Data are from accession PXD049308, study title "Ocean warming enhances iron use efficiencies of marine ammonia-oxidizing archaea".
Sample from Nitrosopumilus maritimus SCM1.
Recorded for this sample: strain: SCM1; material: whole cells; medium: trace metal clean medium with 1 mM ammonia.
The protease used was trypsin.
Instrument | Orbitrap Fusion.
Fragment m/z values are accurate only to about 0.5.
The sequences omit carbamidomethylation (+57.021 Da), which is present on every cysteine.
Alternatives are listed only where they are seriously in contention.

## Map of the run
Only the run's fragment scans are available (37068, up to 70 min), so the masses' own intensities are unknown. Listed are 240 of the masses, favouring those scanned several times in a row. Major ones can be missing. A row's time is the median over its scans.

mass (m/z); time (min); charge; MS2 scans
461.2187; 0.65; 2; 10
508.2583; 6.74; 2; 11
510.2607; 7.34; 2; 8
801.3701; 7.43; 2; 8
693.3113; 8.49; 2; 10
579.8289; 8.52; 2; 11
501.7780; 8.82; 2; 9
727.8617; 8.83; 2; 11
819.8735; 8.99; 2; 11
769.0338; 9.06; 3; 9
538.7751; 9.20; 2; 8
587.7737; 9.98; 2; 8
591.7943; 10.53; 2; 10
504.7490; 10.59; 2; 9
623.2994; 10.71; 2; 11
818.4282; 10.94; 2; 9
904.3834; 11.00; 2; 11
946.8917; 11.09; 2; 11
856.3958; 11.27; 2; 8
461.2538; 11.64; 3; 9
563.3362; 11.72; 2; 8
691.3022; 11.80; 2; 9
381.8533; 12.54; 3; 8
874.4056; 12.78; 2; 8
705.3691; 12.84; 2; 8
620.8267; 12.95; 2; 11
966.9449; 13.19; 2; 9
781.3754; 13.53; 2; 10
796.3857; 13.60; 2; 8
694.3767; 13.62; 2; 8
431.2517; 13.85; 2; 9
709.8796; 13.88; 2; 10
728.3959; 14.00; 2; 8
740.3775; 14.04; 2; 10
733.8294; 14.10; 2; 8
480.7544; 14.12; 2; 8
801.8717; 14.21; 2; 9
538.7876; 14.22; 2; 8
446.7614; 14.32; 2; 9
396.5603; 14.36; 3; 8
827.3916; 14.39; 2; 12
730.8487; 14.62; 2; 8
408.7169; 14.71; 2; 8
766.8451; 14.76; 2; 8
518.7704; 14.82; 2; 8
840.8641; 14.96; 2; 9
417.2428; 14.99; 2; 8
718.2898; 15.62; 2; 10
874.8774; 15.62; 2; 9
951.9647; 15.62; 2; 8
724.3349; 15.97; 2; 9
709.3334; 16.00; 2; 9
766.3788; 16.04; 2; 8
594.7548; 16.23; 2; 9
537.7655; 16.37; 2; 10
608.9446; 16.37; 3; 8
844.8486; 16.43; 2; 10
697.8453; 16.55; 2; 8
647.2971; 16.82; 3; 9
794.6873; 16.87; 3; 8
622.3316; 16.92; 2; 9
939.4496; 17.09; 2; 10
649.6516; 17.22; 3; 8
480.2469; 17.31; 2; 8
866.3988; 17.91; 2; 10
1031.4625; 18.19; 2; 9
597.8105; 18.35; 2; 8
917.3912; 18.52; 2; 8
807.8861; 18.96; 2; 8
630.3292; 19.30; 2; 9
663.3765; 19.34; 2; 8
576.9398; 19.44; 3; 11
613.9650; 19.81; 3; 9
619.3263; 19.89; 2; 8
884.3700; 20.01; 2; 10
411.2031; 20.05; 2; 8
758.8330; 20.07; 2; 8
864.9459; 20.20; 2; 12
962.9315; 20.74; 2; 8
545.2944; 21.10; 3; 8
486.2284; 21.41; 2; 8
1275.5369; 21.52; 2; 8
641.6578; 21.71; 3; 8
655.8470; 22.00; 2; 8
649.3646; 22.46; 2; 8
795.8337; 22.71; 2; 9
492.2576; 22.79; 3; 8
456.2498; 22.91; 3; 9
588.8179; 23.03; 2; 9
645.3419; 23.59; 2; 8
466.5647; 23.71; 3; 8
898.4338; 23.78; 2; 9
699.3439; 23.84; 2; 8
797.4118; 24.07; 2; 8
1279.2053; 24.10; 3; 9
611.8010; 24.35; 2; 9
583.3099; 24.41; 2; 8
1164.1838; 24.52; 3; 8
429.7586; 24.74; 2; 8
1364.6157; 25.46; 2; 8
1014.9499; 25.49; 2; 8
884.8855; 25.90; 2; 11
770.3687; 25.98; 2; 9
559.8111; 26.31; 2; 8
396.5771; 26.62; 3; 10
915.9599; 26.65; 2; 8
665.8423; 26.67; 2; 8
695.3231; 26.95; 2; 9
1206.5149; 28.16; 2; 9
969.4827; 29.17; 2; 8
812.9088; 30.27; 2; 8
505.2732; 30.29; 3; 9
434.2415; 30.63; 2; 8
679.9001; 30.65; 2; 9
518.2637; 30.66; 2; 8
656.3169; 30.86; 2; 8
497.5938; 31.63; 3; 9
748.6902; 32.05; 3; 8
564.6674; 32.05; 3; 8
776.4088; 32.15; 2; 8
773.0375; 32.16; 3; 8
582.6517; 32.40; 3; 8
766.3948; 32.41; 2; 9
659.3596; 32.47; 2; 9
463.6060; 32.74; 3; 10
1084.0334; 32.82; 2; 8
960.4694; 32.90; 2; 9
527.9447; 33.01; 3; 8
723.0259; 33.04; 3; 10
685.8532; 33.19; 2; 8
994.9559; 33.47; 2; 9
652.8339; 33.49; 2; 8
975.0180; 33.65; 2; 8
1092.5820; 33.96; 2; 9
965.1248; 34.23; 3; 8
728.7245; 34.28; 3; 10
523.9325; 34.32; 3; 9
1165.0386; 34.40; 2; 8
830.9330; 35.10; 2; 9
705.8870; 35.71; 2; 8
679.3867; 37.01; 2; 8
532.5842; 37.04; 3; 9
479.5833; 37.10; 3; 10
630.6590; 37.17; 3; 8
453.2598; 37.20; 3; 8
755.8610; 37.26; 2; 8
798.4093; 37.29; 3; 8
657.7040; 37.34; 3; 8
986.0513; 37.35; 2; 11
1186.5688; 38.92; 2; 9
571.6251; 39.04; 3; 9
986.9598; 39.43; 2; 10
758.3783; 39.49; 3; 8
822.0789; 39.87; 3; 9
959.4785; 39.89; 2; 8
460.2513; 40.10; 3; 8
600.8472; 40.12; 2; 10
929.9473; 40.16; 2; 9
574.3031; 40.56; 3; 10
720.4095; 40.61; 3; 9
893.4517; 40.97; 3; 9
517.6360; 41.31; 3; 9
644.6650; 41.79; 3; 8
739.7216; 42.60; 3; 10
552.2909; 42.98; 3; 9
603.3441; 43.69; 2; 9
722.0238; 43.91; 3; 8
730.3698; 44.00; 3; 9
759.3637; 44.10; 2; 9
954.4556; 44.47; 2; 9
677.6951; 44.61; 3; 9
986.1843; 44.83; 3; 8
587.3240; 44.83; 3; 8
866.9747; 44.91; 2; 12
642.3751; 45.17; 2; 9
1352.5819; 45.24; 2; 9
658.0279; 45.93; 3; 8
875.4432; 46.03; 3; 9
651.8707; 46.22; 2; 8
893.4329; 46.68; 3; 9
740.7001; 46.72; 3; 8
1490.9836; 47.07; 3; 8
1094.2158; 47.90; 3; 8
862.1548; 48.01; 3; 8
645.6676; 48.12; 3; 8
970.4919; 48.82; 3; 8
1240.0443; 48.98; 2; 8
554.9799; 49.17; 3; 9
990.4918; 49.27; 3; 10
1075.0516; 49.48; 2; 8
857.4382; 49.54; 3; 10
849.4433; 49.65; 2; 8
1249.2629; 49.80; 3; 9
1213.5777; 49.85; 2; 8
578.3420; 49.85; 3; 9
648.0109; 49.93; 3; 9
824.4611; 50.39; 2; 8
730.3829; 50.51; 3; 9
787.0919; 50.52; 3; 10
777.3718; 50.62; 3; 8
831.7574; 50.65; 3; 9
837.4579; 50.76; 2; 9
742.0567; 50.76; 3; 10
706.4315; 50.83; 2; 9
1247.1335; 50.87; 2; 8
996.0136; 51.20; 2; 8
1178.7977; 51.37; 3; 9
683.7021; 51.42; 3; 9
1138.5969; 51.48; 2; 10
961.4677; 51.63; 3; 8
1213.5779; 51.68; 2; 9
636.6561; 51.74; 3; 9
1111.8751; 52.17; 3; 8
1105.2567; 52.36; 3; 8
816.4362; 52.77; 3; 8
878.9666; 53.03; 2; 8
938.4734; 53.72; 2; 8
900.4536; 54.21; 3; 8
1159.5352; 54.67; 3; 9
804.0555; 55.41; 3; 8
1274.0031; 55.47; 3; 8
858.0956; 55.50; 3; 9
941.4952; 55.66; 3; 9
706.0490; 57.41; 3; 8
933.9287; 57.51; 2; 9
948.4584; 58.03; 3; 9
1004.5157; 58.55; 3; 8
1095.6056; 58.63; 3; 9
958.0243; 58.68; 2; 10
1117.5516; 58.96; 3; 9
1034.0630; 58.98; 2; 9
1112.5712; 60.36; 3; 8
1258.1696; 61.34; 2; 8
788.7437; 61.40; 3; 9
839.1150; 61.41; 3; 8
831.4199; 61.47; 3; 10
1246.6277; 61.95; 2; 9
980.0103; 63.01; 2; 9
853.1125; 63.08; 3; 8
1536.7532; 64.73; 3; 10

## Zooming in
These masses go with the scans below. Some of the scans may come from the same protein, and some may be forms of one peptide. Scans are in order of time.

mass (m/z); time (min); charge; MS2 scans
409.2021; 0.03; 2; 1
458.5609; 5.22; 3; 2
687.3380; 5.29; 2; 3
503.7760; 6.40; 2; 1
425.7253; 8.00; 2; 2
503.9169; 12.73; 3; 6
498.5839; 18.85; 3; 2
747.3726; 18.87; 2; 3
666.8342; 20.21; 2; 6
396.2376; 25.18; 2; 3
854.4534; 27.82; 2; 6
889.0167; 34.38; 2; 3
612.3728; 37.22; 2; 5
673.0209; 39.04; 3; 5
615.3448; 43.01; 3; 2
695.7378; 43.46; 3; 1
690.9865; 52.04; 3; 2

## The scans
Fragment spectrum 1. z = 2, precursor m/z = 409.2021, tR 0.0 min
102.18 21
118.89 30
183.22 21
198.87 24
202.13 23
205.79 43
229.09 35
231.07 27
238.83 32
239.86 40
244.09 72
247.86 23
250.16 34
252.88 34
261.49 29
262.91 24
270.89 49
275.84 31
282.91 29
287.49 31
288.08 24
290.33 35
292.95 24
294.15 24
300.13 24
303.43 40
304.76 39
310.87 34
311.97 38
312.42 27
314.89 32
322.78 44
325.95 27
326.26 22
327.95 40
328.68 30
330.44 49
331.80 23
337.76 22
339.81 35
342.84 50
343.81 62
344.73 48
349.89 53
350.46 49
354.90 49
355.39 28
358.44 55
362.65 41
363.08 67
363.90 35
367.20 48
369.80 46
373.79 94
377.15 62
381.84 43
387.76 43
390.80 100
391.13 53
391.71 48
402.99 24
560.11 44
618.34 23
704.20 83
Plausible peptides: {"LDSEEPK": "85%"}
Protein: Large ribosomal subunit protein uL3 (rpl3, A9A5J4)
Peak assignments:
102.18 21 ?
118.89 30 ?
183.22 21 ?
198.87 24 ?
202.13 23 ?
205.79 43 ?
229.09 35 b2
231.07 27 ?
238.83 32 ?
239.86 40 ?
244.09 72 y2
247.86 23 ?
250.16 34 ?
252.88 34 ?
261.49 29 ?
262.91 24 ?
270.89 49 ?
275.84 31 ?
282.91 29 ?
287.49 31 ?
288.08 24 a3
290.33 35 ?
292.95 24 ?
294.15 24 ?
300.13 24 ?
303.43 40 ?
304.76 39 ?
310.87 34 ?
311.97 38 ?
312.42 27 ?
314.89 32 ?
322.78 44 ?
325.95 27 ?
326.26 22 ?
327.95 40 ?
328.68 30 ?
330.44 49 ?
331.80 23 ?
337.76 22 ?
339.81 35 ?
342.84 50 ?
343.81 62 ?
344.73 48 ?
349.89 53 ?
350.46 49 ?
354.90 49 ?
355.39 28 ?
358.44 55 ?
362.65 41 ?
363.08 67 ?
363.90 35 ?
367.20 48 ?
369.80 46 ?
373.79 94 ?
377.15 62 ?
381.84 43 ?
387.76 43 ?
390.80 100 ?
391.13 53 ?
391.71 48 ?
402.99 24 ?
560.11 44 ?
618.34 23 ?
704.20 83 y6

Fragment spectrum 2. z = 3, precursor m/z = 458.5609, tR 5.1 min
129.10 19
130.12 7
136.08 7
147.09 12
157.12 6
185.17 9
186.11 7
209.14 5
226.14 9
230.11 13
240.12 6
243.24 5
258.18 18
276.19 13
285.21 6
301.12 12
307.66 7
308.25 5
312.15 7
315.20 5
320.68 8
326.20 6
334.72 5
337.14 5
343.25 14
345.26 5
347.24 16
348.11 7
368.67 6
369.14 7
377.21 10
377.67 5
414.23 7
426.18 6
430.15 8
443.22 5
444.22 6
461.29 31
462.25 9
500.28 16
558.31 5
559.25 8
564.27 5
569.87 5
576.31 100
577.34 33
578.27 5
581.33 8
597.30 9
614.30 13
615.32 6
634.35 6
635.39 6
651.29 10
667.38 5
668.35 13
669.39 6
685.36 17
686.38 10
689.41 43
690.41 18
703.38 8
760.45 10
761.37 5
Plausible peptides: {"NKQENALDNAEK": "99%"}
Protein: Large ribosomal subunit protein uL3 (rpl3, A9A5J4)
Peak assignments:
129.10 19 y1-H2O
130.12 7 ?
136.08 7 ?
147.09 12 y1
157.12 6 ?
185.17 9 ?
186.11 7 ?
209.14 5 ?
226.14 9 b2-NH3
230.11 13 ?
240.12 6 ?
243.24 5 b2
258.18 18 y2-H2O
276.19 13 y2
285.21 6 ?
301.12 12 ?
307.66 7 ?
308.25 5 ?
312.15 7 ?
315.20 5 ?
320.68 8 ?
326.20 6 ?
334.72 5 ?
337.14 5 ?
343.25 14 a3 or b6(2+)
345.26 5 y6(2+)
347.24 16 y3
348.11 7 ?
368.67 6 ?
369.14 7 ?
377.21 10 ?
377.67 5 ?
414.23 7 ?
426.18 6 ?
430.15 8 ?
443.22 5 y4-H2O
444.22 6 y4-NH3
461.29 31 y4
462.25 9 y4+i
500.28 16 b4
558.31 5 y5-H2O
559.25 8 y5-NH3
564.27 5 ?
569.87 5 ?
576.31 100 y5
577.34 33 y5+i
578.27 5 ?
581.33 8 ?
597.30 9 b5-NH3
614.30 13 b5 or b11(2+)
615.32 6 ?
634.35 6 ?
635.39 6 ?
651.29 10 ?
667.38 5 b6-H2O
668.35 13 b6-NH3
669.39 6 b6-NH3+i
685.36 17 b6
686.38 10 b6+i
689.41 43 y6
690.41 18 y6+i
703.38 8 ?
760.45 10 y7
761.37 5 y7+i

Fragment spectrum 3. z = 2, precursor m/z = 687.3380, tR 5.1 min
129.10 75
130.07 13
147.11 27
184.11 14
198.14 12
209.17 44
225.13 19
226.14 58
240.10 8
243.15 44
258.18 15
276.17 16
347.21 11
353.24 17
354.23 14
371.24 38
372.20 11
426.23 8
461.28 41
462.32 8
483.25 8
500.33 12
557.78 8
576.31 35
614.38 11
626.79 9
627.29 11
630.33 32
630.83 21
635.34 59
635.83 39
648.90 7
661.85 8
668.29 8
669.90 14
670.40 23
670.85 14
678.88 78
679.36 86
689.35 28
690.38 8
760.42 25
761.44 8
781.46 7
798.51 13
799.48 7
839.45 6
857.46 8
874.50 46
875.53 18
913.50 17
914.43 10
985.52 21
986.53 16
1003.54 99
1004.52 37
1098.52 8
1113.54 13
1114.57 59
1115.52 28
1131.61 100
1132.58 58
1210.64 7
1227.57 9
The same neutral mass as scan 2, in a different charge state and at about the same time. Recurring here: that scan's b4, y1, y2, y3, y4, y5, y6 and y7.
Plausible peptides: {"NKQENALDNAEK": "99%"}
Protein: Large ribosomal subunit protein uL3 (rpl3, A9A5J4)
Peak assignments:
129.10 75 y1-H2O
130.07 13 ?
147.11 27 y1
184.11 14 ?
198.14 12 ?
209.17 44 ?
225.13 19 b2-H2O
226.14 58 b2-NH3
240.10 8 ?
243.15 44 b2
258.18 15 y2-H2O
276.17 16 y2
347.21 11 y3
353.24 17 b3-H2O
354.23 14 ?
371.24 38 b3
372.20 11 b3+i
426.23 8 ?
461.28 41 y4
462.32 8 y4+i
483.25 8 b4-NH3
500.33 12 b4
557.78 8 ?
576.31 35 y5
614.38 11 b5
626.79 9 ?
627.29 11 ?
630.33 32 y11(2+)
630.83 21 ?
635.34 59 ?
635.83 39 ?
648.90 7 ?
661.85 8 ?
668.29 8 b6-NH3
669.90 14 ?
670.40 23 ?
670.85 14 ?
678.88 78 ?
679.36 86 ?
689.35 28 y6
690.38 8 y6+i
760.42 25 y7
761.44 8 y7+i
781.46 7 b7-NH3
798.51 13 b7
799.48 7 b7+i
839.45 6 ?
857.46 8 y8-NH3
874.50 46 y8
875.53 18 y8+i
913.50 17 b8
914.43 10 b8+i
985.52 21 y9-H2O
986.53 16 y9-H2O+i
1003.54 99 y9
1004.52 37 y9+i
1098.52 8 b10
1113.54 13 y10-H2O
1114.57 59 y10-NH3
1115.52 28 y10-NH3+i
1131.61 100 y10
1132.58 58 y10+i
1210.64 7 b11-NH3
1227.57 9 b11

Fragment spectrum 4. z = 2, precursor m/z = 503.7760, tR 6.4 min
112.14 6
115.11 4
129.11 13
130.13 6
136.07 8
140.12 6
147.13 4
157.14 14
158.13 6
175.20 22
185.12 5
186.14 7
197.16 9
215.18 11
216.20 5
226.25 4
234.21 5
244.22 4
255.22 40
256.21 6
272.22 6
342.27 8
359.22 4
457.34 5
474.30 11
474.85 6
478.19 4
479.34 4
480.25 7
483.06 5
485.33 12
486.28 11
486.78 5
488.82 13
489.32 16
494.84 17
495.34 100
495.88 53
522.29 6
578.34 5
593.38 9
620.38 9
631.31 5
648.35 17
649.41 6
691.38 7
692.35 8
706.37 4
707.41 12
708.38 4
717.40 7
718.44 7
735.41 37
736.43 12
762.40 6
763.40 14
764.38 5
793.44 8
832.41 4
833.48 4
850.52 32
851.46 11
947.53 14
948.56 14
Plausible peptides: {"RGSLAYSPR": "99%"}
Protein: Large ribosomal subunit protein uL3 (rpl3, A9A5J4)
Peak assignments:
112.14 6 ?
115.11 4 ?
129.11 13 a1
130.13 6 ?
136.07 8 immonium Y
140.12 6 ?
147.13 4 ?
157.14 14 y1-H2O
158.13 6 ?
175.20 22 y1
185.12 5 ?
186.14 7 a2
197.16 9 b2-NH3
215.18 11 ?
216.20 5 ?
226.25 4 ?
234.21 5 ?
244.22 4 ?
255.22 40 y2-NH3
256.21 6 ?
272.22 6 y2
342.27 8 y3-NH3
359.22 4 y3
457.34 5 a5
474.30 11 ?
474.85 6 ?
478.19 4 ?
479.34 4 ?
480.25 7 ?
483.06 5 ?
485.33 12 b5
486.28 11 ?
486.78 5 ?
488.82 13 ?
489.32 16 ?
494.84 17 precursor-H2O(2+)
495.34 100 ?
495.88 53 ?
522.29 6 y4
578.34 5 ?
593.38 9 y5
620.38 9 a6
631.31 5 b6-NH3
648.35 17 b6
649.41 6 b6+i
691.38 7 ?
692.35 8 ?
706.37 4 y6
707.41 12 a7
708.38 4 ?
717.40 7 b7-H2O
718.44 7 ?
735.41 37 b7
736.43 12 b7+i
762.40 6 ?
763.40 14 ?
764.38 5 ?
793.44 8 y7
832.41 4 ?
833.48 4 y8-NH3
850.52 32 y8
851.46 11 y8+i
947.53 14 ?
948.56 14 ?

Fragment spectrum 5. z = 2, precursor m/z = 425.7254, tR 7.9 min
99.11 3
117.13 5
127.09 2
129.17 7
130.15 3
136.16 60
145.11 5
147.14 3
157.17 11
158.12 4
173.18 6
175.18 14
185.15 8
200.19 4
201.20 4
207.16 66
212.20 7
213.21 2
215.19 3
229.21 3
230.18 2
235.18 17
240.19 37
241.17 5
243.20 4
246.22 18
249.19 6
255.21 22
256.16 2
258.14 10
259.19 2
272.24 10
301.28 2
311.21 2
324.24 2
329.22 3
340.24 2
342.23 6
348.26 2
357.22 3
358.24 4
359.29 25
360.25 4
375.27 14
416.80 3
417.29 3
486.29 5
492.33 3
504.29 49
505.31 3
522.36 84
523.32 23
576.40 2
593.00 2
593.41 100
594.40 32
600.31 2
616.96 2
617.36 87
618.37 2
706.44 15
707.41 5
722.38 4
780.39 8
Relative to scan 4, the neutral mass is about 156.10 Da lighter. The peaks in common include that scan's y1, y2, y3, y4, y5 and y6. Moved by the same mass: scan 4's b5 to 329.22 (b4 here), b6 to 492.33 (b5 here).
Plausible peptides: {"GSLAYSPR": "99%"}
Protein: Large ribosomal subunit protein uL3 (rpl3, A9A5J4)
Peak assignments:
99.11 3 ?
117.13 5 a2
127.09 2 b2-H2O
129.17 7 ?
130.15 3 ?
136.16 60 immonium Y
145.11 5 b2
147.14 3 ?
157.17 11 y1-H2O
158.12 4 ?
173.18 6 ?
175.18 14 y1
185.15 8 ?
200.19 4 ?
201.20 4 ?
207.16 66 ?
212.20 7 ?
213.21 2 ?
215.19 3 ?
229.21 3 ?
230.18 2 ?
235.18 17 ?
240.19 37 b3-H2O
241.17 5 ?
243.20 4 ?
246.22 18 ?
249.19 6 ?
255.21 22 y2-NH3
256.16 2 ?
258.14 10 b3
259.19 2 ?
272.24 10 y2
301.28 2 a4
311.21 2 b4-H2O
324.24 2 ?
329.22 3 b4
340.24 2 ?
342.23 6 y3-NH3
348.26 2 ?
357.22 3 ?
358.24 4 ?
359.29 25 y3
360.25 4 y3+i
375.27 14 ?
416.80 3 ?
417.29 3 ?
486.29 5 ?
492.33 3 b5
504.29 49 ?
505.31 3 ?
522.36 84 y4
523.32 23 y4+i
576.40 2 y5-NH3
593.00 2 ?
593.41 100 y5
594.40 32 y5+i
600.31 2 ?
616.96 2 ?
617.36 87 ?
618.37 2 ?
706.44 15 y6
707.41 5 y6+i
722.38 4 ?
780.39 8 ?

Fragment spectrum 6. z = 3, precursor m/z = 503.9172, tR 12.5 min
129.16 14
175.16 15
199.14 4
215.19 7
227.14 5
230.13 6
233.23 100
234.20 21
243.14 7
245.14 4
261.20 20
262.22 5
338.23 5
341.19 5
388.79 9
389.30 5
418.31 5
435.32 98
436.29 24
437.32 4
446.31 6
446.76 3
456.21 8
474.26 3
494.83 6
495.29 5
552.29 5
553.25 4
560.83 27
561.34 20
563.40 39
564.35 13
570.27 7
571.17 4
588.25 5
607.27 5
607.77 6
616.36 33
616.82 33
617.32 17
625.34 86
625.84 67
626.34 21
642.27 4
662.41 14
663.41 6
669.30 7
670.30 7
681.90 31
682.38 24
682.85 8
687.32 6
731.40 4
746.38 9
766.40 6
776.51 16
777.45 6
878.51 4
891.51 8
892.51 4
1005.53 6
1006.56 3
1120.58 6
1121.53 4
Plausible peptides: {"FLEDNDNVKPYR": "90%", "IM[+15.9949]IMGNTDDDKLK": "5%"}
Another sequence also explains some of the peaks.
Protein: Glycosyl transferase family 2 (Nmar_0165, A9A1U0)
Peak assignments, taking the likeliest candidate:
129.16 14 ?
175.16 15 y1
199.14 4 ?
215.19 7 ?
227.14 5 ?
230.13 6 ?
233.23 100 a2
234.20 21 ?
243.14 7 b2-H2O
245.14 4 ?
261.20 20 b2
262.22 5 ?
338.23 5 y2
341.19 5 ?
388.79 9 y6(2+)
389.30 5 ?
418.31 5 y3-NH3
435.32 98 y3
436.29 24 y3+i
437.32 4 ?
446.31 6 y7(2+)
446.76 3 ?
456.21 8 ?
474.26 3 b8(2+)
494.83 6 ?
495.29 5 ?
552.29 5 ?
553.25 4 ?
560.83 27 y9(2+)
561.34 20 ?
563.40 39 y4
564.35 13 y4+i
570.27 7 ?
571.17 4 ?
588.25 5 ?
607.27 5 ?
607.77 6 ?
616.36 33 y10-H2O(2+)
616.82 33 ?
617.32 17 ?
625.34 86 y10(2+)
625.84 67 ?
626.34 21 ?
642.27 4 ?
662.41 14 y5
663.41 6 y5+i
669.30 7 ?
670.30 7 ?
681.90 31 y11(2+)
682.38 24 ?
682.85 8 ?
687.32 6 ?
731.40 4 ?
746.38 9 ?
766.40 6 ?
776.51 16 y6
777.45 6 y6+i
878.51 4 ?
891.51 8 y7
892.51 4 y7+i
1005.53 6 y8
1006.56 3 y8+i
1120.58 6 y9
1121.53 4 y9+i

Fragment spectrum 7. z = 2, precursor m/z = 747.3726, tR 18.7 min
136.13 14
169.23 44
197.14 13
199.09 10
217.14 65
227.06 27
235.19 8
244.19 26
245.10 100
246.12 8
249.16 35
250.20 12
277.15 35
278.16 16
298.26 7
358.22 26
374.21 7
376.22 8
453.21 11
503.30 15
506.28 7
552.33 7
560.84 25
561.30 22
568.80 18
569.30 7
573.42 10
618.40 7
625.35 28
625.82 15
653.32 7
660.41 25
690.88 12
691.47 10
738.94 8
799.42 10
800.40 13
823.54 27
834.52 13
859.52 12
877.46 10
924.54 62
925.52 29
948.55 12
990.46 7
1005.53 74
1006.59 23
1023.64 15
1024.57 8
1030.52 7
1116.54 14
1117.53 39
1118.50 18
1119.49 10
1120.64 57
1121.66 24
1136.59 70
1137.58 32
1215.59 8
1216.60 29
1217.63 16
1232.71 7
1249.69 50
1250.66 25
Plausible peptides: {"IMIMGNTDDDKLK": "99%"}
Protein: Large ribosomal subunit protein uL3 (rpl3, A9A5J4)
Peak assignments:
136.13 14 ?
169.23 44 ?
197.14 13 ?
199.09 10 ?
217.14 65 a2
227.06 27 ?
235.19 8 ?
244.19 26 ?
245.10 100 b2
246.12 8 ?
249.16 35 ?
250.20 12 ?
277.15 35 ?
278.16 16 ?
298.26 7 ?
358.22 26 b3
374.21 7 ?
376.22 8 ?
453.21 11 ?
503.30 15 y4 or y9(2+)
506.28 7 ?
552.33 7 ?
560.84 25 ?
561.30 22 ?
568.80 18 y10(2+)
569.30 7 ?
573.42 10 ?
618.40 7 y5
625.35 28 y11(2+)
625.82 15 ?
653.32 7 ?
660.41 25 b6
690.88 12 y12(2+)
691.47 10 ?
738.94 8 ?
799.42 10 ?
800.40 13 ?
823.54 27 ?
834.52 13 y7
859.52 12 ?
877.46 10 ?
924.54 62 ?
925.52 29 ?
948.55 12 y8
990.46 7 ?
1005.53 74 y9
1006.59 23 y9+i
1023.64 15 ?
1024.57 8 ?
1030.52 7 ?
1116.54 14 ?
1117.53 39 ?
1118.50 18 ?
1119.49 10 ?
1120.64 57 ?
1121.66 24 ?
1136.59 70 y10
1137.58 32 y10+i
1215.59 8 ?
1216.60 29 b11-H2O
1217.63 16 b11-H2O+i
1232.71 7 y11-NH3
1249.69 50 y11
1250.66 25 y11+i

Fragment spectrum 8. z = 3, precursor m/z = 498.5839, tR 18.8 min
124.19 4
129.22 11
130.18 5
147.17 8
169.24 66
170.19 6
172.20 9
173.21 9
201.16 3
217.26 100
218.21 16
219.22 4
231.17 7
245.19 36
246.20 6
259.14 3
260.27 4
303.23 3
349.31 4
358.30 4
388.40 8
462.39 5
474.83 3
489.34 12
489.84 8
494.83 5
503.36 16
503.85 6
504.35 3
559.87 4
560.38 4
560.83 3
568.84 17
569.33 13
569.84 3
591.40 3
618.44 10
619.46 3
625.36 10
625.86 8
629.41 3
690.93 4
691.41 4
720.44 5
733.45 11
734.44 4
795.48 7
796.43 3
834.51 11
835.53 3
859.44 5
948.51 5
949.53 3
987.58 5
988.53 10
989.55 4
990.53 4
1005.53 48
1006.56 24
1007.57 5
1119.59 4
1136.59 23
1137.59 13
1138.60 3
Same neutral mass as scan 7, at another charge and at about the same time. Recurring here: that scan's y5, y7, y8, y9, y10, y10(2+), y11(2+) and y12(2+).
Plausible peptides: {"IMIMGNTDDDKLK": "99%"}
Protein: Large ribosomal subunit protein uL3 (rpl3, A9A5J4)
Peak assignments:
124.19 4 ?
129.22 11 y1-H2O
130.18 5 ?
147.17 8 y1
169.24 66 ?
170.19 6 ?
172.20 9 ?
173.21 9 ?
201.16 3 ?
217.26 100 a2
218.21 16 ?
219.22 4 ?
231.17 7 ?
245.19 36 b2
246.20 6 ?
259.14 3 ?
260.27 4 y2
303.23 3 ?
349.31 4 ?
358.30 4 b3
388.40 8 y3
462.39 5 ?
474.83 3 y8(2+)
489.34 12 b4
489.84 8 ?
494.83 5 ?
503.36 16 y4
503.85 6 ?
504.35 3 ?
559.87 4 y10-H2O(2+)
560.38 4 ?
560.83 3 ?
568.84 17 y10(2+)
569.33 13 ?
569.84 3 ?
591.40 3 ?
618.44 10 y5
619.46 3 y5+i
625.36 10 y11(2+)
625.86 8 ?
629.41 3 ?
690.93 4 y12(2+)
691.41 4 ?
720.44 5 ?
733.45 11 y6
734.44 4 y6+i
795.48 7 ?
796.43 3 ?
834.51 11 y7
835.53 3 y7+i
859.44 5 b8-NH3
948.51 5 y8
949.53 3 y8+i
987.58 5 y9-H2O
988.53 10 y9-NH3
989.55 4 y9-NH3+i
990.53 4 ?
1005.53 48 y9
1006.56 24 y9+i
1007.57 5 ?
1119.59 4 y10-NH3
1136.59 23 y10
1137.59 13 y10+i
1138.60 3 ?

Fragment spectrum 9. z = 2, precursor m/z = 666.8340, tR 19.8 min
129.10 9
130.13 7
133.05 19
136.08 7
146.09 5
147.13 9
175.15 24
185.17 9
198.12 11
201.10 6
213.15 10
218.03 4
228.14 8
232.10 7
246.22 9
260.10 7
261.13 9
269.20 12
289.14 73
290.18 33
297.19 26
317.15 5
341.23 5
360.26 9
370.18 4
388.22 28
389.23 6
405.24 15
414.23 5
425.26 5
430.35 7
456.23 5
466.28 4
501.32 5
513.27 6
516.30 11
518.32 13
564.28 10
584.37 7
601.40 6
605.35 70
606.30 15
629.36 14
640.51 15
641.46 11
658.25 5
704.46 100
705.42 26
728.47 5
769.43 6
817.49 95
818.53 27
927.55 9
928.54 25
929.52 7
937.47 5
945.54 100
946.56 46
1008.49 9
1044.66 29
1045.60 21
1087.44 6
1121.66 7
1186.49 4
Plausible peptides: {"AGCVQIVSIDDR": "99%"}
Protein: Large ribosomal subunit protein uL3 (rpl3, A9A5J4)
Peak assignments:
129.10 9 b2
130.13 7 ?
133.05 19 ?
136.08 7 ?
146.09 5 ?
147.13 9 ?
175.15 24 y1
185.17 9 ?
198.12 11 ?
201.10 6 ?
213.15 10 ?
218.03 4 ?
228.14 8 ?
232.10 7 ?
246.22 9 ?
260.10 7 ?
261.13 9 a3
269.20 12 ?
289.14 73 b3
290.18 33 ?
297.19 26 ?
317.15 5 ?
341.23 5 ?
360.26 9 a4
370.18 4 b4-H2O
388.22 28 b4
389.23 6 b4+i
405.24 15 y3
414.23 5 ?
425.26 5 ?
430.35 7 ?
456.23 5 ?
466.28 4 ?
501.32 5 y4-NH3
513.27 6 ?
516.30 11 b5
518.32 13 y4
564.28 10 ?
584.37 7 ?
601.40 6 a6
605.35 70 y5
606.30 15 y5+i
629.36 14 b6
640.51 15 ?
641.46 11 ?
658.25 5 ?
704.46 100 y6
705.42 26 y6+i
728.47 5 b7
769.43 6 ?
817.49 95 y7
818.53 27 y7+i
927.55 9 y8-H2O
928.54 25 b9
929.52 7 b9+i
937.47 5 ?
945.54 100 y8
946.56 46 y8+i
1008.49 9 ?
1044.66 29 y9
1045.60 21 y9+i
1087.44 6 ?
1121.66 7 ?
1186.49 4 ?

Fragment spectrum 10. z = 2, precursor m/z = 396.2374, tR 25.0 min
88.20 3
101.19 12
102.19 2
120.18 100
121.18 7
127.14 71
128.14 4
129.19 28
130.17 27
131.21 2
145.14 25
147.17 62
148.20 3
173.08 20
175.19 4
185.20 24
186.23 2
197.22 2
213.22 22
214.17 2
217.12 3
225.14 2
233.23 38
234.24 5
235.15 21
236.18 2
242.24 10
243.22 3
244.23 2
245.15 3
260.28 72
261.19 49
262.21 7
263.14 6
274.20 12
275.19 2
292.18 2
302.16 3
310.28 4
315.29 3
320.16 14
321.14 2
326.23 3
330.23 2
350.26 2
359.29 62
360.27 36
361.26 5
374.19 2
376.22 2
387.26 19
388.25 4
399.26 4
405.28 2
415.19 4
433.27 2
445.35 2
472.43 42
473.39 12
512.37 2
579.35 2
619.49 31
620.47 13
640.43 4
Plausible peptides: {"GDFIVLK": "99%"}
Protein: Large ribosomal subunit protein uL3 (rpl3, A9A5J4)
Peak assignments:
88.20 3 ?
101.19 12 ?
102.19 2 ?
120.18 100 immonium F
121.18 7 ?
127.14 71 ?
128.14 4 ?
129.19 28 y1-H2O
130.17 27 ?
131.21 2 ?
145.14 25 a2
147.17 62 y1
148.20 3 ?
173.08 20 b2
175.19 4 ?
185.20 24 ?
186.23 2 ?
197.22 2 ?
213.22 22 ?
214.17 2 ?
217.12 3 ?
225.14 2 ?
233.23 38 ?
234.24 5 ?
235.15 21 ?
236.18 2 ?
242.24 10 y2-H2O
243.22 3 ?
244.23 2 ?
245.15 3 ?
260.28 72 y2
261.19 49 ?
262.21 7 ?
263.14 6 ?
274.20 12 ?
275.19 2 ?
292.18 2 a3
302.16 3 b3-H2O
310.28 4 y5(2+)
315.29 3 ?
320.16 14 b3
321.14 2 ?
326.23 3 ?
330.23 2 ?
350.26 2 ?
359.29 62 y3
360.27 36 ?
361.26 5 ?
374.19 2 ?
376.22 2 ?
387.26 19 precursor-H2O(2+)
388.25 4 ?
399.26 4 ?
405.28 2 a4
415.19 4 b4-H2O
433.27 2 b4
445.35 2 ?
472.43 42 y4
473.39 12 y4+i
512.37 2 ?
579.35 2 ?
619.49 31 y5
620.47 13 y5+i
640.43 4 ?

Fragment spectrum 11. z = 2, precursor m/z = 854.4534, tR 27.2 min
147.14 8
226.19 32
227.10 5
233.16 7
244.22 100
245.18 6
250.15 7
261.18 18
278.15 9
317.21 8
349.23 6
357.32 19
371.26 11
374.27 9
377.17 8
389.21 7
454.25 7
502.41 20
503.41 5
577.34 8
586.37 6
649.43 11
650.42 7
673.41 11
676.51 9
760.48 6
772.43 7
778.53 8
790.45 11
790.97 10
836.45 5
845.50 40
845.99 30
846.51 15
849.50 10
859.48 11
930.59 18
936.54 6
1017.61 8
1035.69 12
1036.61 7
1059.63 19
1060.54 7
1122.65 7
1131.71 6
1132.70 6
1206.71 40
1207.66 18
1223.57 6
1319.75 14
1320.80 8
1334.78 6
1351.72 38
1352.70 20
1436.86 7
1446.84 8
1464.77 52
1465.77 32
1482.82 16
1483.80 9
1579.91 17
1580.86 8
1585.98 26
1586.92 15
Plausible peptides: {"KPYIFEASVSGGDIPK": "99%"}
Protein: Large ribosomal subunit protein uL3 (rpl3, A9A5J4)
Peak assignments:
147.14 8 y1
226.19 32 b2
227.10 5 ?
233.16 7 ?
244.22 100 y2
245.18 6 ?
250.15 7 ?
261.18 18 ?
278.15 9 ?
317.21 8 ?
349.23 6 ?
357.32 19 y3
371.26 11 b3-H2O
374.27 9 ?
377.17 8 ?
389.21 7 b3
454.25 7 y4-H2O
502.41 20 b4
503.41 5 b4+i
577.34 8 ?
586.37 6 y6
649.43 11 b5
650.42 7 ?
673.41 11 y7
676.51 9 b13(2+)
760.48 6 b6-H2O
772.43 7 y8
778.53 8 b6
790.45 11 y15(2+)
790.97 10 ?
836.45 5 ?
845.50 40 precursor-H2O(2+)
845.99 30 ?
846.51 15 ?
849.50 10 b7
859.48 11 y9
930.59 18 y10
936.54 6 b8
1017.61 8 b9-H2O
1035.69 12 b9
1036.61 7 b9+i
1059.63 19 y11
1060.54 7 y11+i
1122.65 7 b10
1131.71 6 ?
1132.70 6 ?
1206.71 40 y12
1207.66 18 y12+i
1223.57 6 ?
1319.75 14 y13
1320.80 8 y13+i
1334.78 6 b13-NH3
1351.72 38 b13
1352.70 20 b13+i
1436.86 7 a14
1446.84 8 b14-H2O
1464.77 52 b14
1465.77 32 b14+i
1482.82 16 y14
1483.80 9 y14+i
1579.91 17 y15
1580.86 8 y15+i
1585.98 26 ?
1586.92 15 ?

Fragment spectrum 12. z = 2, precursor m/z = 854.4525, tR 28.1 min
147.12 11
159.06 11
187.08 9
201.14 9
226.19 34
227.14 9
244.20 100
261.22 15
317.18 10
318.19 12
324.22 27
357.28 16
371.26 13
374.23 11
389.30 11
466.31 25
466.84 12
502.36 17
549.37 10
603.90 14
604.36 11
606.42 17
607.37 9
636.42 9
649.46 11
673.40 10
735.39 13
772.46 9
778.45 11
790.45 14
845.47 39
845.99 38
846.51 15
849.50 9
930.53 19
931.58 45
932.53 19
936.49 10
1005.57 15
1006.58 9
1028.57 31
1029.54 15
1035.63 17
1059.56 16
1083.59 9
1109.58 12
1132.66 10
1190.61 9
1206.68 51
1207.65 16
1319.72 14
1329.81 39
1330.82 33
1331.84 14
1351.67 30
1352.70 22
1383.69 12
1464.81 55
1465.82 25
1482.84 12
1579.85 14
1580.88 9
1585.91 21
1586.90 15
The same precursor as scan 11. The peaks in common include scan 11's y8, y10, y11, y12, y13, y14, y15 and y15(2+).
Plausible peptides: {"KPYIFEASVSGGDIPK": "99%"}
Protein: Large ribosomal subunit protein uL3 (rpl3, A9A5J4)
Peak assignments:
147.12 11 y1
159.06 11 ?
187.08 9 ?
201.14 9 ?
226.19 34 b2
227.14 9 ?
244.20 100 y2
261.22 15 ?
317.18 10 ?
318.19 12 ?
324.22 27 ?
357.28 16 y3
371.26 13 b3-H2O
374.23 11 ?
389.30 11 b3
466.31 25 ?
466.84 12 ?
502.36 17 b4
549.37 10 ?
603.90 14 y12(2+)
604.36 11 ?
606.42 17 ?
607.37 9 ?
636.42 9 ?
649.46 11 b5
673.40 10 y7
735.39 13 ?
772.46 9 y8
778.45 11 b6
790.45 14 y15(2+)
845.47 39 precursor-H2O(2+)
845.99 38 ?
846.51 15 ?
849.50 9 b7
930.53 19 y10
931.58 45 ?
932.53 19 ?
936.49 10 b8
1005.57 15 ?
1006.58 9 ?
1028.57 31 ?
1029.54 15 ?
1035.63 17 b9
1059.56 16 y11
1083.59 9 ?
1109.58 12 ?
1132.66 10 ?
1190.61 9 ?
1206.68 51 y12
1207.65 16 y12+i
1319.72 14 y13
1329.81 39 ?
1330.82 33 ?
1331.84 14 ?
1351.67 30 b13
1352.70 22 b13+i
1383.69 12 ?
1464.81 55 b14
1465.82 25 b14+i
1482.84 12 y14
1579.85 14 y15
1580.88 9 y15+i
1585.91 21 ?
1586.90 15 ?

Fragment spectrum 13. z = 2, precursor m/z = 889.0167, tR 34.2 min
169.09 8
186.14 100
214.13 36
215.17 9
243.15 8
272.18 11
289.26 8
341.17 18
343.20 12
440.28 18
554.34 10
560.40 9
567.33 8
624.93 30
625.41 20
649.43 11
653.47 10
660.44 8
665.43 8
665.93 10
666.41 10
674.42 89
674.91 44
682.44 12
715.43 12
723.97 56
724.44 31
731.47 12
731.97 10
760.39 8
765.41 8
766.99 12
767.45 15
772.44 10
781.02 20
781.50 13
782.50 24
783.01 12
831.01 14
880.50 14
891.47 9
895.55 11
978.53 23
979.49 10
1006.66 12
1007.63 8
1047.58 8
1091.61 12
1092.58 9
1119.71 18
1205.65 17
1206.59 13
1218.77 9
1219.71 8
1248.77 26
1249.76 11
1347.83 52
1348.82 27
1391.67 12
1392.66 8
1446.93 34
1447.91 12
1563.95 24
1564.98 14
Plausible peptides: {"NVPDKVNKPNILEVVV": "98%"}
Protein: Large ribosomal subunit protein uL3 (rpl3, A9A5J4)
Peak assignments:
169.09 8 ?
186.14 100 a2
214.13 36 b2
215.17 9 ?
243.15 8 ?
272.18 11 ?
289.26 8 ?
341.17 18 ?
343.20 12 ?
440.28 18 ?
554.34 10 b5
560.40 9 ?
567.33 8 ?
624.93 30 ?
625.41 20 a6
649.43 11 ?
653.47 10 b6
660.44 8 ?
665.43 8 ?
665.93 10 ?
666.41 10 ?
674.42 89 ?
674.91 44 ?
682.44 12 ?
715.43 12 ?
723.97 56 ?
724.44 31 ?
731.47 12 b13(2+)
731.97 10 ?
760.39 8 ?
765.41 8 ?
766.99 12 ?
767.45 15 b7
772.44 10 ?
781.02 20 b14(2+)
781.50 13 ?
782.50 24 y14(2+)
783.01 12 ?
831.01 14 ?
880.50 14 ?
891.47 9 ?
895.55 11 b8
978.53 23 ?
979.49 10 ?
1006.66 12 ?
1007.63 8 ?
1047.58 8 ?
1091.61 12 ?
1092.58 9 ?
1119.71 18 ?
1205.65 17 ?
1206.59 13 ?
1218.77 9 ?
1219.71 8 ?
1248.77 26 ?
1249.76 11 ?
1347.83 52 ?
1348.82 27 ?
1391.67 12 ?
1392.66 8 ?
1446.93 34 ?
1447.91 12 ?
1563.95 24 y14
1564.98 14 y14+i

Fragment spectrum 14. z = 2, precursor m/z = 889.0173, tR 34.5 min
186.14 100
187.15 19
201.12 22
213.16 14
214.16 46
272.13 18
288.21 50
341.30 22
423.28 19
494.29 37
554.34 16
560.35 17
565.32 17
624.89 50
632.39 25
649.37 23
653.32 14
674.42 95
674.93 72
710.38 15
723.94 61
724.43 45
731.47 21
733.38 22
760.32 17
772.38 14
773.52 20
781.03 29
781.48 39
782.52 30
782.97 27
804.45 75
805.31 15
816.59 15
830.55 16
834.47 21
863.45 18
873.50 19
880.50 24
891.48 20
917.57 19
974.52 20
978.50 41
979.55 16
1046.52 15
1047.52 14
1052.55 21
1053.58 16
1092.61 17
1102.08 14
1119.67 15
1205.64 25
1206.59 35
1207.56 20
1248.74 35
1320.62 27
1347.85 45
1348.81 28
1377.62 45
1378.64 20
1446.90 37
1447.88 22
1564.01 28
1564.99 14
Same precursor as scan 13 and at about the same time. Recurring here: that scan's b2, b5, b6, b13(2+), b14(2+) and y14.
Plausible peptides: {"NVPDKVNKPNILEVVV": "85%"}
Protein: Large ribosomal subunit protein uL3 (rpl3, A9A5J4)
Peak assignments:
186.14 100 a2
187.15 19 ?
201.12 22 ?
213.16 14 ?
214.16 46 b2
272.13 18 ?
288.21 50 ?
341.30 22 ?
423.28 19 ?
494.29 37 ?
554.34 16 b5
560.35 17 ?
565.32 17 ?
624.89 50 ?
632.39 25 ?
649.37 23 ?
653.32 14 b6
674.42 95 ?
674.93 72 ?
710.38 15 ?
723.94 61 ?
724.43 45 ?
731.47 21 b13(2+)
733.38 22 ?
760.32 17 ?
772.38 14 ?
773.52 20 ?
781.03 29 b14(2+)
781.48 39 ?
782.52 30 ?
782.97 27 ?
804.45 75 ?
805.31 15 ?
816.59 15 ?
830.55 16 b15(2+)
834.47 21 ?
863.45 18 ?
873.50 19 ?
880.50 24 ?
891.48 20 ?
917.57 19 ?
974.52 20 b9-H2O
978.50 41 ?
979.55 16 ?
1046.52 15 ?
1047.52 14 ?
1052.55 21 ?
1053.58 16 ?
1092.61 17 ?
1102.08 14 ?
1119.67 15 ?
1205.64 25 y11-H2O
1206.59 35 ?
1207.56 20 ?
1248.74 35 ?
1320.62 27 ?
1347.85 45 ?
1348.81 28 ?
1377.62 45 ?
1378.64 20 ?
1446.90 37 ?
1447.88 22 ?
1564.01 28 y14
1564.99 14 y14+i

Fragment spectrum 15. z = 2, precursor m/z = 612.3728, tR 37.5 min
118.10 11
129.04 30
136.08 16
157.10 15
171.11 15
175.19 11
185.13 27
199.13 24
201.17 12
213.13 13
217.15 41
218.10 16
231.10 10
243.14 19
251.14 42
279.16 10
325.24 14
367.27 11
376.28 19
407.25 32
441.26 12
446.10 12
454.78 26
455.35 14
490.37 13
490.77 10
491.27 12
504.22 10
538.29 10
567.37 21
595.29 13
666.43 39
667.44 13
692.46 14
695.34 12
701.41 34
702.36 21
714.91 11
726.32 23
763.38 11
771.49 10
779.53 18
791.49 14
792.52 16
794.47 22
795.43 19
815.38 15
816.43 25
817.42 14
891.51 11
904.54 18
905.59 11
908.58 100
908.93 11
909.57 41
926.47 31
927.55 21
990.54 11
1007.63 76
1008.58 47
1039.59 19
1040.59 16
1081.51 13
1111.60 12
Plausible peptides: {"VNKPNILEVVV": "99%"}
Protein: Large ribosomal subunit protein uL3 (rpl3, A9A5J4)
Peak assignments:
118.10 11 y1
129.04 30 ?
136.08 16 ?
157.10 15 ?
171.11 15 ?
175.19 11 ?
185.13 27 ?
199.13 24 y2-H2O
201.17 12 ?
213.13 13 ?
217.15 41 y2
218.10 16 ?
231.10 10 ?
243.14 19 ?
251.14 42 ?
279.16 10 ?
325.24 14 b3-NH3
367.27 11 ?
376.28 19 ?
407.25 32 ?
441.26 12 ?
446.10 12 ?
454.78 26 ?
455.35 14 ?
490.37 13 ?
490.77 10 ?
491.27 12 ?
504.22 10 ?
538.29 10 ?
567.37 21 ?
595.29 13 ?
666.43 39 b6
667.44 13 b6+i
692.46 14 ?
695.34 12 ?
701.41 34 ?
702.36 21 ?
714.91 11 ?
726.32 23 ?
763.38 11 ?
771.49 10 ?
779.53 18 b7
791.49 14 ?
792.52 16 ?
794.47 22 ?
795.43 19 ?
815.38 15 ?
816.43 25 ?
817.42 14 ?
891.51 11 b8-NH3
904.54 18 ?
905.59 11 ?
908.58 100 b8
908.93 11 ?
909.57 41 ?
926.47 31 ?
927.55 21 ?
990.54 11 b9-NH3
1007.63 76 b9
1008.58 47 b9+i
1039.59 19 ?
1040.59 16 ?
1081.51 13 ?
1111.60 12 ?

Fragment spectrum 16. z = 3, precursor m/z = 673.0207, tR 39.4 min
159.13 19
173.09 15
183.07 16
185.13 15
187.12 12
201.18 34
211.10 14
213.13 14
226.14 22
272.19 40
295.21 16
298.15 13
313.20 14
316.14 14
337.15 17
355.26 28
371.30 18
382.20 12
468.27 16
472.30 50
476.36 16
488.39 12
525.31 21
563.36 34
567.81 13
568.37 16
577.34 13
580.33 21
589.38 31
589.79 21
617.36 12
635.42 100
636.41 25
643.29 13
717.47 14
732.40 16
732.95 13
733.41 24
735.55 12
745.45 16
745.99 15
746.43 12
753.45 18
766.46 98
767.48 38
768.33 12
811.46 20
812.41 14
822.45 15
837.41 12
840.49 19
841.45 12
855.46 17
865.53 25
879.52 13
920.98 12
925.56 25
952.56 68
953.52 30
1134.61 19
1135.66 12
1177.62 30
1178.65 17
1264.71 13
Plausible peptides: {"EVGSLGPISPQSVMYTVPR": "99%"}
Protein: Large ribosomal subunit protein uL3 (rpl3, A9A5J4)
Peak assignments:
159.13 19 ?
173.09 15 ?
183.07 16 ?
185.13 15 ?
187.12 12 ?
201.18 34 a2
211.10 14 b2-H2O
213.13 14 ?
226.14 22 ?
272.19 40 y2
295.21 16 ?
298.15 13 ?
313.20 14 ?
316.14 14 ?
337.15 17 ?
355.26 28 ?
371.30 18 y3
382.20 12 ?
468.27 16 b5-H2O
472.30 50 y4
476.36 16 ?
488.39 12 ?
525.31 21 b6-H2O
563.36 34 ?
567.81 13 b12-H2O(2+)
568.37 16 ?
577.34 13 ?
580.33 21 ?
589.38 31 y10(2+)
589.79 21 ?
617.36 12 y5-H2O or b13-H2O(2+)
635.42 100 y5
636.41 25 y5+i
643.29 13 ?
717.47 14 ?
732.40 16 ?
732.95 13 ?
733.41 24 ?
735.55 12 ?
745.45 16 ?
745.99 15 ?
746.43 12 ?
753.45 18 b8
766.46 98 y6
767.48 38 y6+i
768.33 12 ?
811.46 20 ?
812.41 14 ?
822.45 15 b9-H2O
837.41 12 ?
840.49 19 b9
841.45 12 b9+i
855.46 17 ?
865.53 25 y7
879.52 13 ?
920.98 12 ?
925.56 25 ?
952.56 68 y8
953.52 30 y8+i
1134.61 19 b12-H2O
1135.66 12 b12-H2O+i
1177.62 30 y10
1178.65 17 y10+i
1264.71 13 y11

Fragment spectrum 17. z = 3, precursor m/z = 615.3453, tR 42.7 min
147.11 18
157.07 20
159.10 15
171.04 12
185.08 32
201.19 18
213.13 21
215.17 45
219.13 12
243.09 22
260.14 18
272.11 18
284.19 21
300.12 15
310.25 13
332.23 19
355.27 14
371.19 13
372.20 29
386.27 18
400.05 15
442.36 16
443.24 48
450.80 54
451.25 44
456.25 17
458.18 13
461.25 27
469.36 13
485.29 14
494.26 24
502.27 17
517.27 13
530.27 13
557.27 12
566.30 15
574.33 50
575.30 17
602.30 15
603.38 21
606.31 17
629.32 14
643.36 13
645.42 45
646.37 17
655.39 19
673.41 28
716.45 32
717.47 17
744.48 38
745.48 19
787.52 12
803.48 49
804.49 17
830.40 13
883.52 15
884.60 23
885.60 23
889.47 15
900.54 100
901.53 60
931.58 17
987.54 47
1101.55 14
Plausible peptides: {"EIFAIVAISPSAAGLEQK": "99%"}
Protein: Large ribosomal subunit protein uL3 (rpl3, A9A5J4)
Peak assignments:
147.11 18 y1
157.07 20 ?
159.10 15 ?
171.04 12 ?
185.08 32 ?
201.19 18 ?
213.13 21 ?
215.17 45 a2
219.13 12 ?
243.09 22 b2
260.14 18 ?
272.11 18 ?
284.19 21 ?
300.12 15 ?
310.25 13 ?
332.23 19 ?
355.27 14 ?
371.19 13 ?
372.20 29 b3-H2O
386.27 18 y3-H2O
400.05 15 ?
442.36 16 ?
443.24 48 b4-H2O
450.80 54 y9(2+)
451.25 44 ?
456.25 17 ?
458.18 13 ?
461.25 27 b4
469.36 13 ?
485.29 14 ?
494.26 24 y10(2+)
502.27 17 ?
517.27 13 y4
530.27 13 ?
557.27 12 ?
566.30 15 ?
574.33 50 y5 or b5
575.30 17 ?
602.30 15 ?
603.38 21 ?
606.31 17 ?
629.32 14 ?
643.36 13 ?
645.42 45 y6
646.37 17 y6+i
655.39 19 b6-H2O or b14-H2O(2+)
673.41 28 b6
716.45 32 y7
717.47 17 y7+i
744.48 38 b7
745.48 19 b7+i
787.52 12 ?
803.48 49 y8
804.49 17 y8+i
830.40 13 ?
883.52 15 y9-NH3
884.60 23 ?
885.60 23 ?
889.47 15 ?
900.54 100 y9
901.53 60 y9+i
931.58 17 ?
987.54 47 y10
1101.55 14 ?

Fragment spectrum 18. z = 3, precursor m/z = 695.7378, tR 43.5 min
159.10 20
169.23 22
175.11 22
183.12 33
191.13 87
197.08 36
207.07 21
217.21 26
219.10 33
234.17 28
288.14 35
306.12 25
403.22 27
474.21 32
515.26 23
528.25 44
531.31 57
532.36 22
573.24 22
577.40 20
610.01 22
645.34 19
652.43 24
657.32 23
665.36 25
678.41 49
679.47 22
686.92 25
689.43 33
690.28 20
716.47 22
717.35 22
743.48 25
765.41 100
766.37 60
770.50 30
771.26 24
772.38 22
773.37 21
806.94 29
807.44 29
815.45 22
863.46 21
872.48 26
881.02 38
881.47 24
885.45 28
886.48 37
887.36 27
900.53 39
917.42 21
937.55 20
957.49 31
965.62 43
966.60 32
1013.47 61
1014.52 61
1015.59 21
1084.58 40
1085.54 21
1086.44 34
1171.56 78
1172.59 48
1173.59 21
Relative to scan 17, this peptide measures about 241.18 Da heavier. The peaks in common include scan 17's y6, y7 and y9.
Plausible peptides: {"IKEIFAIVAISPSAAGLEQK": "90%"}
Protein: Large ribosomal subunit protein uL3 (rpl3, A9A5J4)
Peak assignments:
159.10 20 ?
169.23 22 ?
175.11 22 ?
183.12 33 ?
191.13 87 ?
197.08 36 ?
207.07 21 ?
217.21 26 ?
219.10 33 ?
234.17 28 ?
288.14 35 ?
306.12 25 ?
403.22 27 ?
474.21 32 ?
515.26 23 ?
528.25 44 ?
531.31 57 ?
532.36 22 ?
573.24 22 ?
577.40 20 ?
610.01 22 ?
645.34 19 y6
652.43 24 ?
657.32 23 ?
665.36 25 ?
678.41 49 ?
679.47 22 ?
686.92 25 ?
689.43 33 ?
690.28 20 ?
716.47 22 y7
717.35 22 ?
743.48 25 ?
765.41 100 ?
766.37 60 ?
770.50 30 ?
771.26 24 ?
772.38 22 ?
773.37 21 ?
806.94 29 ?
807.44 29 ?
815.45 22 b7
863.46 21 ?
872.48 26 ?
881.02 38 ?
881.47 24 ?
885.45 28 ?
886.48 37 ?
887.36 27 ?
900.53 39 y9
917.42 21 ?
937.55 20 ?
957.49 31 ?
965.62 43 ?
966.60 32 ?
1013.47 61 ?
1014.52 61 ?
1015.59 21 ?
1084.58 40 ?
1085.54 21 ?
1086.44 34 ?
1171.56 78 y12
1172.59 48 y12+i
1173.59 21 ?

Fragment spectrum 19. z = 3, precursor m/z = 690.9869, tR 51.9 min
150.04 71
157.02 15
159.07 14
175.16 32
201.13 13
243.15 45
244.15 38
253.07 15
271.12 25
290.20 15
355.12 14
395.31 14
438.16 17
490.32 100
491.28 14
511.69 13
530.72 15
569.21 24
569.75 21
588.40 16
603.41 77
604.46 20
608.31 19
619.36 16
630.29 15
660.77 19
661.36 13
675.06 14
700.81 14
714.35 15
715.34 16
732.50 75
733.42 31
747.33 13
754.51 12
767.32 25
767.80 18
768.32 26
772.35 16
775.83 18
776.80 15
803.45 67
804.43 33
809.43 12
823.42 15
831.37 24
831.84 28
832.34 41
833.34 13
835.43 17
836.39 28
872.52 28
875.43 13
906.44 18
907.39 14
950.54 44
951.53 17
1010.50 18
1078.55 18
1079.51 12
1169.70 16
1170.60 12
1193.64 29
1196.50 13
Plausible peptides: {"DHDGLHAEFDVYAEDIPK": "90%"}
Protein: Large ribosomal subunit protein uL3 (rpl3, A9A5J4)
Peak assignments:
150.04 71 ?
157.02 15 ?
159.07 14 ?
175.16 32 ?
201.13 13 ?
243.15 45 ?
244.15 38 ?
253.07 15 b2
271.12 25 ?
290.20 15 ?
355.12 14 ?
395.31 14 ?
438.16 17 b8(2+)
490.32 100 ?
491.28 14 ?
511.69 13 b9(2+)
530.72 15 ?
569.21 24 b10(2+)
569.75 21 ?
588.40 16 ?
603.41 77 ?
604.46 20 ?
608.31 19 ?
619.36 16 ?
630.29 15 ?
660.77 19 ?
661.36 13 ?
675.06 14 ?
700.81 14 ?
714.35 15 ?
715.34 16 ?
732.50 75 ?
733.42 31 ?
747.33 13 ?
754.51 12 ?
767.32 25 y13(2+)
767.80 18 ?
768.32 26 ?
772.35 16 ?
775.83 18 ?
776.80 15 ?
803.45 67 ?
804.43 33 ?
809.43 12 ?
823.42 15 ?
831.37 24 ?
831.84 28 ?
832.34 41 ?
833.34 13 ?
835.43 17 y7
836.39 28 ?
872.52 28 ?
875.43 13 b8
906.44 18 ?
907.39 14 ?
950.54 44 ?
951.53 17 ?
1010.50 18 ?
1078.55 18 ?
1079.51 12 ?
1169.70 16 ?
1170.60 12 ?
1193.64 29 ?
1196.50 13 y10

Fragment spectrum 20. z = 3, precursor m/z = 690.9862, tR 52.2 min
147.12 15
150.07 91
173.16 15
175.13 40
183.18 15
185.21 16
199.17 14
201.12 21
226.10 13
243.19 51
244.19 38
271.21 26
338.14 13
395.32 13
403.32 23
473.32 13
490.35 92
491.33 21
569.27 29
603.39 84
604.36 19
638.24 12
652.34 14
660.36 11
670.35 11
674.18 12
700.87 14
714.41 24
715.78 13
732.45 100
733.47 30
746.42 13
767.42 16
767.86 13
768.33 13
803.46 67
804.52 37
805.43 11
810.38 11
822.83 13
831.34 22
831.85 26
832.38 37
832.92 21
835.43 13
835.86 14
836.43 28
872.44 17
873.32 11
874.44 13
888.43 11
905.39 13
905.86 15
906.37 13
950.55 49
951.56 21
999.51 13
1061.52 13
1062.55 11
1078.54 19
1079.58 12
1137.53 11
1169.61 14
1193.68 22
Same precursor as scan 19 and at about the same time. Recurring here: that scan's b10(2+), y7 and y13(2+).
Plausible peptides: {"DHDGLHAEFDVYAEDIPK": "90%"}
Protein: Large ribosomal subunit protein uL3 (rpl3, A9A5J4)
Peak assignments:
147.12 15 y1
150.07 91 ?
173.16 15 ?
175.13 40 ?
183.18 15 ?
185.21 16 ?
199.17 14 ?
201.12 21 ?
226.10 13 ?
243.19 51 ?
244.19 38 ?
271.21 26 ?
338.14 13 b6(2+)
395.32 13 ?
403.32 23 ?
473.32 13 ?
490.35 92 ?
491.33 21 ?
569.27 29 b10(2+)
603.39 84 ?
604.36 19 ?
638.24 12 ?
652.34 14 ?
660.36 11 ?
670.35 11 ?
674.18 12 ?
700.87 14 ?
714.41 24 ?
715.78 13 ?
732.45 100 ?
733.47 30 ?
746.42 13 b7
767.42 16 y13(2+)
767.86 13 ?
768.33 13 ?
803.46 67 ?
804.52 37 ?
805.43 11 ?
810.38 11 ?
822.83 13 ?
831.34 22 ?
831.85 26 ?
832.38 37 ?
832.92 21 ?
835.43 13 y7
835.86 14 ?
836.43 28 ?
872.44 17 ?
873.32 11 ?
874.44 13 ?
888.43 11 ?
905.39 13 b16-H2O(2+)
905.86 15 ?
906.37 13 ?
950.55 49 ?
951.56 21 ?
999.51 13 ?
1061.52 13 ?
1062.55 11 ?
1078.54 19 ?
1079.58 12 ?
1137.53 11 b10
1169.61 14 ?
1193.68 22 ?

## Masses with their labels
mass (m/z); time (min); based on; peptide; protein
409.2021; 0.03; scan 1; LDSEEPK; rpl3
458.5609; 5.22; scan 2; NKQENALDNAEK; rpl3
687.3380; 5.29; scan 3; NKQENALDNAEK; rpl3
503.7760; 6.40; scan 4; RGSLAYSPR; rpl3
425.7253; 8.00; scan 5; GSLAYSPR; rpl3
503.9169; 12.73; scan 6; FLEDNDNVKPYR; Glycosyl transferase family 2 (A9A1U0)
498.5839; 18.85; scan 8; IMIMGNTDDDKLK; rpl3
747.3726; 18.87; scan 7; IMIMGNTDDDKLK; rpl3
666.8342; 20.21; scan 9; AGCVQIVSIDDR; rpl3
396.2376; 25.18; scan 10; GDFIVLK; rpl3
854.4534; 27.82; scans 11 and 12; KPYIFEASVSGGDIPK; rpl3
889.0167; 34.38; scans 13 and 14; NVPDKVNKPNILEVVV; rpl3
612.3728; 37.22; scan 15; VNKPNILEVVV; rpl3
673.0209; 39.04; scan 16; EVGSLGPISPQSVMYTVPR; rpl3
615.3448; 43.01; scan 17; EIFAIVAISPSAAGLEQK; rpl3
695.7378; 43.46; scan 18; IKEIFAIVAISPSAAGLEQK; rpl3
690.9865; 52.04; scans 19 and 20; DHDGLHAEFDVYAEDIPK; rpl3

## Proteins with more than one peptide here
- Scans 1, 2, 3, 4, 5, 7, 8, 9, 10, 11, 12, 13, 14, 15, 16, 17, 18, 19 and 20: 14 peptides of Large ribosomal subunit protein uL3 (rpl3, A9A5J4). These scans cover residues 11-19, 35-41, 50-61, 94-111, 121-132, 137-172, 230-248, 264-276, 291-297 and 316-331 of its 331 residues.